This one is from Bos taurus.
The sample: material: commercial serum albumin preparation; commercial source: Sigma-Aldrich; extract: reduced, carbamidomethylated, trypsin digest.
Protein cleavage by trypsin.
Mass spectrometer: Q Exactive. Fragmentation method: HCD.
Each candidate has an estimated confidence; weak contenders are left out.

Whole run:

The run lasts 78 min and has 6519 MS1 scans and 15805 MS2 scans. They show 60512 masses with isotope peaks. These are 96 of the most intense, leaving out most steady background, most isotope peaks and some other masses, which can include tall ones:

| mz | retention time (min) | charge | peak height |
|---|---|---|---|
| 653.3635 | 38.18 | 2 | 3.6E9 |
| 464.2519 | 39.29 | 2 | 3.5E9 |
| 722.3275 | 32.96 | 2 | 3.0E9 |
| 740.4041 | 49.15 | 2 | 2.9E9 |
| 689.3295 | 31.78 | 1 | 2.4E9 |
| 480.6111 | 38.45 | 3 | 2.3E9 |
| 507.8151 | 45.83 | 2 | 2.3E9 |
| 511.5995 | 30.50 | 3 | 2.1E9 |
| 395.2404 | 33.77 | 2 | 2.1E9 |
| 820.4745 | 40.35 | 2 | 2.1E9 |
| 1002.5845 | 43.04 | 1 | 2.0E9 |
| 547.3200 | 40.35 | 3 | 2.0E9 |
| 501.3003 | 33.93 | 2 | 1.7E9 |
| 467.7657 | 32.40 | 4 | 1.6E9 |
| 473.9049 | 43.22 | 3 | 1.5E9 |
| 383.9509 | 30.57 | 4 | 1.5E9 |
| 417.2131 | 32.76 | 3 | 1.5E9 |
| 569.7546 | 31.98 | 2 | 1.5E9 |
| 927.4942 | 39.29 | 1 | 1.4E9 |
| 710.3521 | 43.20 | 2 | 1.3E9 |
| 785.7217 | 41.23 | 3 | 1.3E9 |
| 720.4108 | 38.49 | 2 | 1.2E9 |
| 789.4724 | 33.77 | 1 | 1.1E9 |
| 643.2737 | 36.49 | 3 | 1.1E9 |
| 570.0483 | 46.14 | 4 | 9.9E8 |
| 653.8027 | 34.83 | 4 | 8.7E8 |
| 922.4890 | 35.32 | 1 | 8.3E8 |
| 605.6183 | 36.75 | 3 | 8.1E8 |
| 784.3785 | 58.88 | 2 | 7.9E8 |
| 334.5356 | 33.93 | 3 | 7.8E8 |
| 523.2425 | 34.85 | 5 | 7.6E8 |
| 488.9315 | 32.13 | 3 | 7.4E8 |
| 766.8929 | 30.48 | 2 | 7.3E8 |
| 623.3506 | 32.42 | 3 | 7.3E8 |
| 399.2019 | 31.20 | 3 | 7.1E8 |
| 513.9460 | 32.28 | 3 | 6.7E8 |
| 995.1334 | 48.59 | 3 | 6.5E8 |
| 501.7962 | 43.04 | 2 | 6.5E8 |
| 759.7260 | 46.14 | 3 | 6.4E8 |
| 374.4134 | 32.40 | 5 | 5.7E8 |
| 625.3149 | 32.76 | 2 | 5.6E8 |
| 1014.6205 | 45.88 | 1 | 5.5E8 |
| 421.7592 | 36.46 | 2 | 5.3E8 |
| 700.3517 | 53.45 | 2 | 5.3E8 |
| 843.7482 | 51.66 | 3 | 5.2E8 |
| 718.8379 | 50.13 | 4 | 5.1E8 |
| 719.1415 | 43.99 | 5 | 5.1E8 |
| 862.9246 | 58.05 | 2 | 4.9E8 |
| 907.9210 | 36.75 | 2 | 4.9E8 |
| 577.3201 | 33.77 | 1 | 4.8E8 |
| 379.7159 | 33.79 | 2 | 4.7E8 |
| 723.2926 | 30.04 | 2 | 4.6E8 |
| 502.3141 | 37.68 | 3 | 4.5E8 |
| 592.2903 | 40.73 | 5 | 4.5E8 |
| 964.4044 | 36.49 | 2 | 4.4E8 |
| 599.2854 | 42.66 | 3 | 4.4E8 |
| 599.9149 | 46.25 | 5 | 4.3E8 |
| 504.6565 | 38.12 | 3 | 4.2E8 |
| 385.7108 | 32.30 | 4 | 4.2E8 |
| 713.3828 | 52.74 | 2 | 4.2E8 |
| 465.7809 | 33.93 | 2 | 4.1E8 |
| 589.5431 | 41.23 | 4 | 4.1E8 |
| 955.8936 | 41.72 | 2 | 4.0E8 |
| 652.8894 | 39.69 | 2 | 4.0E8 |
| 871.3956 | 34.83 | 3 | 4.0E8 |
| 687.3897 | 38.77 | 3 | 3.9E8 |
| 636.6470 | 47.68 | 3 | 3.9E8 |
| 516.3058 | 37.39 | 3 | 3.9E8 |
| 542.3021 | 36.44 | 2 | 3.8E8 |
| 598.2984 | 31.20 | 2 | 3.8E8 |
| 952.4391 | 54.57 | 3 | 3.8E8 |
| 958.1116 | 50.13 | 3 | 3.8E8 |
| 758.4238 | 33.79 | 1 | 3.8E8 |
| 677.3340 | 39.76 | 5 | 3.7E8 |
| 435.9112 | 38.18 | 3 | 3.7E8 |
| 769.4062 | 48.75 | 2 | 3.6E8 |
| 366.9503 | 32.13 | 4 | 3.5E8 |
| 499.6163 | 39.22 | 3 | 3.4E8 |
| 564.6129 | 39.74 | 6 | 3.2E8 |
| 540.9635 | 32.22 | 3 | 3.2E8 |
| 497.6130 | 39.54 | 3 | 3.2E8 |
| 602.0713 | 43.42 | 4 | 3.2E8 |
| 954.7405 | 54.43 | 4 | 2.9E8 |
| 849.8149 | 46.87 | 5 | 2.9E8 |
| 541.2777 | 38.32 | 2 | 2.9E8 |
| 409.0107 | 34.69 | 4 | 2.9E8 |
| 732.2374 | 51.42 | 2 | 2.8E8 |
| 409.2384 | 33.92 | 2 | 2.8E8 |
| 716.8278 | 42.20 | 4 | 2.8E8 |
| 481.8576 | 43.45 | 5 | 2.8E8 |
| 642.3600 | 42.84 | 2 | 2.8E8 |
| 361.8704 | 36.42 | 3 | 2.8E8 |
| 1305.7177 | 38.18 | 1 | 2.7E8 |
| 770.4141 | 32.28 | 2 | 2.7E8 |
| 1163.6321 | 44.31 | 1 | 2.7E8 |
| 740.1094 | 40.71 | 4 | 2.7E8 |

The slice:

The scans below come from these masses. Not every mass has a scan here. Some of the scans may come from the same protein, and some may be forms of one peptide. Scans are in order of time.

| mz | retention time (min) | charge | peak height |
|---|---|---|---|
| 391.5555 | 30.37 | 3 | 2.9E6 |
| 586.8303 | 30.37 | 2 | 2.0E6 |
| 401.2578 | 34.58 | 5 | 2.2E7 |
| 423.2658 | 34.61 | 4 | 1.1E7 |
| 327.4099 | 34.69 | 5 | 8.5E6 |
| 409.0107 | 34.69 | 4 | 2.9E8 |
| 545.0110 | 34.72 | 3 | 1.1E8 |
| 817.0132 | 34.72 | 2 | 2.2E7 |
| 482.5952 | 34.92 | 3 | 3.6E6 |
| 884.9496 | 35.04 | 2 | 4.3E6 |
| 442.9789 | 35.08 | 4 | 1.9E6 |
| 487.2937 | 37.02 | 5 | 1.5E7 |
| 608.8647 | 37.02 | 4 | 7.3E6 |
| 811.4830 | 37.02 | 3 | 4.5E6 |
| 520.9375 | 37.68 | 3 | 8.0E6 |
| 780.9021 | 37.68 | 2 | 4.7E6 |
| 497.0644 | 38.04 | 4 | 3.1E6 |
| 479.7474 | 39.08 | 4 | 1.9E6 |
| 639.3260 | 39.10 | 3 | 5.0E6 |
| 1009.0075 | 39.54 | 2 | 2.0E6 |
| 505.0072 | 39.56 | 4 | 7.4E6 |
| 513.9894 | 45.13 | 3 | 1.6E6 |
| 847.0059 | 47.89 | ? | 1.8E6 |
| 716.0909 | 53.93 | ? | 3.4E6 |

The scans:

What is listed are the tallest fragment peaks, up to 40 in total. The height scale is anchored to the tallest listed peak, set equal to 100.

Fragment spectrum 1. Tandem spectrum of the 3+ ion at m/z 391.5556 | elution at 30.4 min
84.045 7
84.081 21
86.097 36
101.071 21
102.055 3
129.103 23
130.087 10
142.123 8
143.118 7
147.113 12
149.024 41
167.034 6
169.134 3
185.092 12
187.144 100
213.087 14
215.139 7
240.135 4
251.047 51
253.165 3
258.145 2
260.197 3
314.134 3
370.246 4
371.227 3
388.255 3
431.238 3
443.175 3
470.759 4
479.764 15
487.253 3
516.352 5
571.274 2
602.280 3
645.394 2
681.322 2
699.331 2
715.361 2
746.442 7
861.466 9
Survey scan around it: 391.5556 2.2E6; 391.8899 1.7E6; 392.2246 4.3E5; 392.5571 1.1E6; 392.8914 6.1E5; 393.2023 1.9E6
Likeliest peptide: TLPDTEKQIK
Confidence in the match: very high, 99%
Assignments:
E-H2O immonium: 84.045
K-NH3 immonium: 84.081
L/I immonium: 86.097
Q immonium: 101.071
E immonium: 102.055
y1-H2O: 129.103
y1-NH3: 130.087
y1: 147.113
internal-PD-CO: 185.092
a2: 187.144
internal-PD: 213.087
b2: 215.139
internal-EK-H2O: 240.135
internal-EK: 258.145
y2: 260.197
internal-PDT: 314.134
y3-H2O: 370.246
y3-NH3: 371.227
y3: 388.255
y7++: 431.238
internal-PDTE: 443.175
y8-H2O++: 470.759
y8++: 479.764
internal-TEKQ: 487.253
y4: 516.352
internal-PDTEK: 571.274
y5: 645.394
internal-PDTEKQ: 699.331
y6: 746.442
y7: 861.466

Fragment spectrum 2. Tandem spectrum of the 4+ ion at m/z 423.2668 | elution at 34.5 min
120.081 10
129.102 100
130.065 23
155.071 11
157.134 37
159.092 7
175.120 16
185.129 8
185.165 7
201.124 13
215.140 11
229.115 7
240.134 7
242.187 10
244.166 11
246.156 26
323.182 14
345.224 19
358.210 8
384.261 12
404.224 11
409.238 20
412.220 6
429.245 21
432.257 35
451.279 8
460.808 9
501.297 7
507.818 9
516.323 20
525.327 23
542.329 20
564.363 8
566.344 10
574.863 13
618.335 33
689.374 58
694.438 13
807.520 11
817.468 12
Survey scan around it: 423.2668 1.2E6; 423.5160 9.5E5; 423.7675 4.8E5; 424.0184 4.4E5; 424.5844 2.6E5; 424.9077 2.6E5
Likeliest peptide: KQTALVELLKH[Carbamidomethyl]KPK
Confidence in the match: low, 55%
Close rivals: KQTALVELLKHK[Carbamidomethyl]PK (very low, 20%); other (very low, 25%)
Assignments (best match):
b2-H2O++: 120.081
y1-H2O: 129.102
b2-NH3: 240.134
y2: 244.166
b3: 358.210
b4-NH3: 412.220
b4: 429.245
internal-KH[Carbamidomethyl]K: 451.279
y7++: 460.808
y8-H2O++: 516.323
y8++: 525.327
b5: 542.329
internal-LKH[Carbamidomethyl]K: 564.363
y4: 566.344
y9++: 574.863
y5: 694.438
y6: 807.520

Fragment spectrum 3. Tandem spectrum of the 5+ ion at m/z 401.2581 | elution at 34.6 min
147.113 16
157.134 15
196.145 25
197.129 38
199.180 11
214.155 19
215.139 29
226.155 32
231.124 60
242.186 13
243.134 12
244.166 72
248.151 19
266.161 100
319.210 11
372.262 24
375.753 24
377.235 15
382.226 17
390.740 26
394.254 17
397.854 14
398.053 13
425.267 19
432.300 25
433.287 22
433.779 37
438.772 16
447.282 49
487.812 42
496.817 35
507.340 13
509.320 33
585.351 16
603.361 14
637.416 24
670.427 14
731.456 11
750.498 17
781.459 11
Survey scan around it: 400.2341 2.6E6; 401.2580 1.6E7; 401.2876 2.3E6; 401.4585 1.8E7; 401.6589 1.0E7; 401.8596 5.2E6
Likeliest peptide: QIKKQTALVELLKHKPK
Confidence in the match: very high, 99%
Assignments:
y1: 147.113
a2: 214.155
internal-EL-CO: 215.139
y2-H2O: 226.155
internal-IK: 242.186
internal-EL: 243.134
y2: 244.166
internal-KH: 266.161
y5++: 319.210
y3: 372.262
y6++: 375.753
b7-H2O++: 390.740
internal-KHK: 394.254
parent-NH3^5: 397.854
parent-NH3^5 iso1: 398.053
y7++: 432.300
b8-H2O++: 447.282
y8-H2O++: 487.812
y8++: 496.817
internal-LKHK: 507.340
y4: 509.320
y5: 637.416
y6: 750.498
b7-NH3: 781.459

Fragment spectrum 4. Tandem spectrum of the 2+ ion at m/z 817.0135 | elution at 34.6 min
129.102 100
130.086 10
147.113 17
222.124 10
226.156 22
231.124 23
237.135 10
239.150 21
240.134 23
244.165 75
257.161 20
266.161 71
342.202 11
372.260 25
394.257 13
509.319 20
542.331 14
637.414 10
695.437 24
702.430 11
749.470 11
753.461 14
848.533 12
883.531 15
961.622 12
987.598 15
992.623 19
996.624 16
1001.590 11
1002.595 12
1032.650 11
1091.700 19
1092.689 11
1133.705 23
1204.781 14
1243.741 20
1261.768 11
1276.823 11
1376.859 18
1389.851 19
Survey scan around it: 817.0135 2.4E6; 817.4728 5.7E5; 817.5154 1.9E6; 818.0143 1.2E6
Against scan 3, the neutral mass is about 369.24 Da lighter. Recurring here: that scan's y1, y2, y3, y4 and y5.
Likeliest peptide: KQTALVELLKHKPK
Confidence in the match: very high, 99%
Assignments:
y1-H2O: 129.102
y1-NH3: 130.086
y1: 147.113
y2-H2O: 226.156
b2-H2O: 239.150
b2-NH3: 240.134
y2: 244.165
b2: 257.161
internal-KH: 266.161
internal-LVE: 342.202
y3: 372.260
internal-KHK: 394.257
y4: 509.319
b5: 542.331
y5: 637.414
b12++: 695.437
b8: 883.531
y8: 992.623
b9: 996.624
y9: 1091.700
y10: 1204.781
b11-H2O: 1243.741
b11: 1261.768
y12: 1376.859
b12: 1389.851

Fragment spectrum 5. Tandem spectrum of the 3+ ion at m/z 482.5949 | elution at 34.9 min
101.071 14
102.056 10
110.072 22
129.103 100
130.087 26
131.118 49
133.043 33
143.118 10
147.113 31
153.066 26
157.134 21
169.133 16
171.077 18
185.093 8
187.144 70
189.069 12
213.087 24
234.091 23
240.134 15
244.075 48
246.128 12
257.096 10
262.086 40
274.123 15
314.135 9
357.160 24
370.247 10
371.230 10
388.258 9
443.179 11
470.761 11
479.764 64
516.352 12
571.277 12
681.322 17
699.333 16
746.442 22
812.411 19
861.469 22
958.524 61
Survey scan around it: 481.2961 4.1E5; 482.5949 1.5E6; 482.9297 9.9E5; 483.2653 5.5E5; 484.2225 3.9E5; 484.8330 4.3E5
Against scan 1, the neutral mass is about 273.12 Da heavier. Recurring here: that scan's y1, y3, y4, y6, y7 and y8++.
Likeliest peptide: IC[Carbamidomethyl]TLPDTEKQIK
Confidence in the match: very high, 99%
Assignments:
Q immonium: 101.071
E immonium: 102.056
y1-H2O: 129.103
y1-NH3: 130.087
C(cam) immonium: 133.043
y1: 147.113
a2: 246.128
b2: 274.123
internal-PDT: 314.135
b3-H2O: 357.160
y3-H2O: 370.247
y3-NH3: 371.230
y3: 388.258
internal-PDTE: 443.179
y8-H2O++: 470.761
y8++: 479.764
y4: 516.352
internal-PDTEK: 571.277
internal-PDTEKQ: 699.333
y6: 746.442
y7: 861.469
y8: 958.524

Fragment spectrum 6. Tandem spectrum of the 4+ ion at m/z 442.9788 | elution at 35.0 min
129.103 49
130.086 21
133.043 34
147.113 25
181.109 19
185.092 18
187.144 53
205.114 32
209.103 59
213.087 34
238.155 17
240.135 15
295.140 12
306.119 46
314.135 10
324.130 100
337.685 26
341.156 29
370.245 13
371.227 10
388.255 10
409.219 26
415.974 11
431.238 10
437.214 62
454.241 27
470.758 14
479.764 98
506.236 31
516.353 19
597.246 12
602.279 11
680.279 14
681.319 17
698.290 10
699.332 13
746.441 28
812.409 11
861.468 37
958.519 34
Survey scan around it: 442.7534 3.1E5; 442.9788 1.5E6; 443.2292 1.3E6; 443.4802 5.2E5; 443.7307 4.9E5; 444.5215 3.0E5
Against scan 5, this peptide measures about 323.12 Da heavier. Recurring here: that scan's y1, y3, y4, y6, y7, y8 and y8++. Moved by the same mass: that scan's b2 to 597.246 (b5 here).
Likeliest peptide: HADIC[Carbamidomethyl]TLPDTEKQIK
Confidence in the match: very high, 99%
Assignments:
y1-H2O: 129.103
y1-NH3: 130.086
C(cam) immonium: 133.043
y1: 147.113
a2: 181.109
internal-PD-CO: 185.092
b2: 209.103
internal-PD: 213.087
b3-H2O: 306.119
internal-PDT: 314.135
b3: 324.130
y3-H2O: 370.245
y3-NH3: 371.227
y3: 388.255
a4: 409.219
y7++: 431.238
b4: 437.214
y8-H2O++: 470.758
y8++: 479.764
y4: 516.353
b5: 597.246
b6-H2O: 680.279
b6: 698.290
internal-PDTEKQ: 699.332
y6: 746.441
y7: 861.468
y8: 958.519

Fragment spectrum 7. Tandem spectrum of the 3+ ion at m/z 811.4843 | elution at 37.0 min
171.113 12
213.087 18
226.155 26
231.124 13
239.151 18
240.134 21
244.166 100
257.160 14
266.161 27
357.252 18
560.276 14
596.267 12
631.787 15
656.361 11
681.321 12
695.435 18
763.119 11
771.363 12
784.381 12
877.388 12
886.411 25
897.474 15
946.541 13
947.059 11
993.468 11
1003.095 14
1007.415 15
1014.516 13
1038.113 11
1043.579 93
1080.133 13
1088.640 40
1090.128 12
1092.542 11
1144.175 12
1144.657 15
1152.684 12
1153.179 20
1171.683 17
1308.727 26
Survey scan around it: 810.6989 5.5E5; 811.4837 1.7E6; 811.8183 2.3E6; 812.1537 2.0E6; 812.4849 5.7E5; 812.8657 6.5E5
Relative to scan 4, the neutral mass is about 799.42 Da heavier. Recurring here: scan 4's b2 and b12++. Shifted by that mass: scan 4's y2 to 1043.579 (y9 here), y3 to 1171.683 (y10 here), y4 to 1308.727 (y11 here).
Likeliest peptide: KQTALVELLKHKPKATEEQLK
Confidence in the match: high, 90%
Assignments:
b2-H2O: 239.151
b2-NH3: 240.134
b2: 257.160
b12++: 695.435
y18++: 1038.113
y9: 1043.579
y19-NH3++: 1080.133
y19++: 1088.640
y20-NH3++: 1144.175
y20++: 1152.684
y20++ iso1: 1153.179
y10: 1171.683
y11: 1308.727

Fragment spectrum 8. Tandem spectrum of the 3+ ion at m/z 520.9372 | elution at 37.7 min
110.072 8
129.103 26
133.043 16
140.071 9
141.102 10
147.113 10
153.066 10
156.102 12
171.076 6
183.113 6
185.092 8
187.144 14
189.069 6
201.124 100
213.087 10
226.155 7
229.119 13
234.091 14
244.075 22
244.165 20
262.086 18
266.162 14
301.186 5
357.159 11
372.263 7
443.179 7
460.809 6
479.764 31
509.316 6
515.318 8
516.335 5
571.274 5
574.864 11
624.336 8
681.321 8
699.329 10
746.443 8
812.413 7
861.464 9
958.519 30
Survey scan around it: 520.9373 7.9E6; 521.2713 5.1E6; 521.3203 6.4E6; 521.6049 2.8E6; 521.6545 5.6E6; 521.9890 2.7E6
Compared with scan 5, the neutral mass is about 115.03 Da heavier. Shared peaks include that scan's y1, y6, y7, y8 and y8++.
Likeliest peptide: DIC[Carbamidomethyl]TLPDTEKQIK
Confidence in the match: high, 90%
Assignments:
y1-H2O: 129.103
C(cam) immonium: 133.043
y1: 147.113
a2: 201.124
b2: 229.119
internal-PDTE: 443.179
y8++: 479.764
internal-PDTEK: 571.274
b12-NH3++: 699.329
y6: 746.443
y7: 861.464
y8: 958.519

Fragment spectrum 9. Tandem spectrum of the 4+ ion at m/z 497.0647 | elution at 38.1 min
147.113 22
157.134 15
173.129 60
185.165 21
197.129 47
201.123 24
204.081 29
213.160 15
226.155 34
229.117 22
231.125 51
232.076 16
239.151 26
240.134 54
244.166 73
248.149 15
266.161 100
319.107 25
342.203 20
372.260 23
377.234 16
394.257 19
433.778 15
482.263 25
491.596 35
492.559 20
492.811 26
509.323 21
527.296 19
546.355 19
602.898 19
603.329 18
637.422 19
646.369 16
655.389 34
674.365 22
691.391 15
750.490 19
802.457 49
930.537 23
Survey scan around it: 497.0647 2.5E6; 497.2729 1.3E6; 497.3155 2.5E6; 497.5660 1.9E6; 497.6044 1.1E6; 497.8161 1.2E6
Compared with scan 3, this peptide measures about 17.02 Da lighter. Shared peaks include that scan's y1, y2, y3, y4, y5 and y6.
Likeliest peptide: [Gln->pyro-Glu]-QIKKQTALVELLKHKPK
Confidence in the match: very high, 99%
Assignments:
y1: 147.113
a2: 197.129
y2-H2O: 226.155
y2: 244.166
internal-LVE: 342.203
y3: 372.260
internal-KHK: 394.257
parent-H2O++++: 492.559
parent-NH3++++: 492.811
y4: 509.323
y9++: 546.355
y10++: 602.898
y5: 637.422
y6: 750.490

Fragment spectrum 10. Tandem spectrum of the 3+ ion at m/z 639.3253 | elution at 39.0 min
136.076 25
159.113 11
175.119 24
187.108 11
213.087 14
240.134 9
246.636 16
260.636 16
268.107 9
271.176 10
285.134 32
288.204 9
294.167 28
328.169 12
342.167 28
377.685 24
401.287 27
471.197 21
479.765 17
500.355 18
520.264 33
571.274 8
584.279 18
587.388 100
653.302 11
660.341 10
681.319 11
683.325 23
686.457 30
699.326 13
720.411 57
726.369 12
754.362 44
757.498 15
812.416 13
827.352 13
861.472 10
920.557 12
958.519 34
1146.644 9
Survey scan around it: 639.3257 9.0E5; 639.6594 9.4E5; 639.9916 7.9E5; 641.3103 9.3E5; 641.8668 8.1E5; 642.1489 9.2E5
Against scan 6, this peptide measures about 147.07 Da heavier. Recurring here: scan 6's y7, y8 and y8++. Shifted by that mass: scan 6's b3 to 471.197 (b4 here), b4 to 584.279 (b5 here).
Likeliest peptide: FHADIC[Carbamidomethyl]TLPDTEKQIK
Confidence in the match: high, 90%
Assignments:
b2: 285.134
b4: 471.197
y8++: 479.765
b5: 584.279
b7-H2O: 827.352
y7: 861.472
y8: 958.519

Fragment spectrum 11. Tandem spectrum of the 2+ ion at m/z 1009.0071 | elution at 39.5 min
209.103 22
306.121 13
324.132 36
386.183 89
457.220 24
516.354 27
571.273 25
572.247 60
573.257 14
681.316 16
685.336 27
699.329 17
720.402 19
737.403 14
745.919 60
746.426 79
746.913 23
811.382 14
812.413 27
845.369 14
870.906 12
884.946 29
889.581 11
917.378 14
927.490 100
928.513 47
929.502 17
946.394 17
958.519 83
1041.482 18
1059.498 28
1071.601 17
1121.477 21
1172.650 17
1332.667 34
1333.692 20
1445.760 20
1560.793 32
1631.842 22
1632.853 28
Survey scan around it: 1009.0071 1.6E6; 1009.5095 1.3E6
Against scan 10, the neutral mass is about 101.05 Da heavier. The peaks in common include that scan's y8. Moved by the same mass: scan 10's b2 to 386.183 (b3 here), b4 to 572.247 (b5 here), b5 to 685.336 (b6 here).
Likeliest peptide: TFHADIC[Carbamidomethyl]TLPDTEKQIK
Confidence in the match: very high, 99%
Assignments:
internal-HA: 209.103
internal-HAD: 324.132
b3: 386.183
b4: 457.220
y4: 516.354
internal-PDTEK: 571.273
b5: 572.247
b6: 685.336
internal-PDTEKQ: 699.329
y6: 746.426
b7: 845.369
b15-NH3++: 870.906
y15++: 884.946
b8: 946.394
y8: 958.519
b9-H2O: 1041.482
b9: 1059.498
y9: 1071.601
y10: 1172.650
y11: 1332.667
y12: 1445.760
y13: 1560.793
y14: 1631.842
y14 iso1: 1632.853

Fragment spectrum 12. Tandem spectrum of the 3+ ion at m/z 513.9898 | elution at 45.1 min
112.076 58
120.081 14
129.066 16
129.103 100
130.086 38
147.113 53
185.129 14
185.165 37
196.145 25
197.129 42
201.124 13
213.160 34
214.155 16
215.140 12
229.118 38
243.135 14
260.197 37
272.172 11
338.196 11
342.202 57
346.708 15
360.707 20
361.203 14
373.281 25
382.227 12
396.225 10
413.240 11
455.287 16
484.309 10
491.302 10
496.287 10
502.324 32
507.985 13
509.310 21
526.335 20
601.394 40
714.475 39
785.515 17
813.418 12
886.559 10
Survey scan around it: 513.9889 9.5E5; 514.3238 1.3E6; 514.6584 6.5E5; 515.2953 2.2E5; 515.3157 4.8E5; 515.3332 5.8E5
Likeliest peptide: QIKK[Formyl]QTALVELLK
Confidence in the match: moderate, 70%
Close rivals: QIK[Formyl]KQTALVELLK (very low, 10%); other (very low, 20%)
Assignments (best match):
y1-H2O: 129.103
y1-NH3: 130.086
y1: 147.113
a2: 214.155
y2: 260.197
internal-LVE: 342.202
y3: 373.281
internal-ALVE: 413.240
internal-LVEL: 455.287
y4-H2O: 484.309
y4: 502.324
parent-H2O+++: 507.985
b4-NH3: 509.310
b4: 526.335
y5: 601.394
y6: 714.475
y7: 785.515
y8: 886.559

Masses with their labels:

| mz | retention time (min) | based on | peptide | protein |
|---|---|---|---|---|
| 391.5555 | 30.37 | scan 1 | TLPDTEKQIK | ALB |
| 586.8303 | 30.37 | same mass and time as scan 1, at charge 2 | TLPDTEKQIK | ALB |
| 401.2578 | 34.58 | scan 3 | QIKKQTALVELLKHKPK | ALB |
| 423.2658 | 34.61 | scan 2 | KQTALVELLKH[Carbamidomethyl]KPK (uncertain) | ALB, if the peptide is right |
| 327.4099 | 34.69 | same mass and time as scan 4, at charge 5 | KQTALVELLKHKPK | ALB |
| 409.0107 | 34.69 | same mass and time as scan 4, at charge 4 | KQTALVELLKHKPK | ALB |
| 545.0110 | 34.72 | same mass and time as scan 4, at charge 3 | KQTALVELLKHKPK | ALB |
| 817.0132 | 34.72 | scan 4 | KQTALVELLKHKPK | ALB |
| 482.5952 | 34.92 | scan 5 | IC[Carbamidomethyl]TLPDTEKQIK | ALB |
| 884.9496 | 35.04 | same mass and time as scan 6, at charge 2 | HADIC[Carbamidomethyl]TLPDTEKQIK | ALB |
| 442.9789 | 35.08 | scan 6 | HADIC[Carbamidomethyl]TLPDTEKQIK | ALB |
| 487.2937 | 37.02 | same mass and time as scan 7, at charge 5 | KQTALVELLKHKPKATEEQLK | ALB |
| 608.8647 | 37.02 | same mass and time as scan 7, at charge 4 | KQTALVELLKHKPKATEEQLK | ALB |
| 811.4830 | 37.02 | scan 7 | KQTALVELLKHKPKATEEQLK | ALB |
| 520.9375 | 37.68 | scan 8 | DIC[Carbamidomethyl]TLPDTEKQIK | ALB |
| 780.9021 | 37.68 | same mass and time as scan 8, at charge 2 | DIC[Carbamidomethyl]TLPDTEKQIK | ALB |
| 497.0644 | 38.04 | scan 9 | [Gln->pyro-Glu]-QIKKQTALVELLKHKPK | ALB |
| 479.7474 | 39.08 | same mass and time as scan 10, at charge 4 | FHADIC[Carbamidomethyl]TLPDTEKQIK | ALB |
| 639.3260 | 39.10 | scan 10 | FHADIC[Carbamidomethyl]TLPDTEKQIK | ALB |
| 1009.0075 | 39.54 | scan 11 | TFHADIC[Carbamidomethyl]TLPDTEKQIK | ALB |
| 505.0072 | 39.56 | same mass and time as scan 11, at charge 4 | TFHADIC[Carbamidomethyl]TLPDTEKQIK | ALB |
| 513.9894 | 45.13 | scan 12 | QIKK[Formyl]QTALVELLK (site uncertain) | ALB |
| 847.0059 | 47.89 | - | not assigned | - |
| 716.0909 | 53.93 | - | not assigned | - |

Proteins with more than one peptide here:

- Scans 1, 3, 4, 5, 6, 7, 8, 9, 10, 11 and 12: 10 peptides of Albumin (ALB, P02769). These scans cover residues 531-568 of its 607 residues. Scan 2 may belong here too.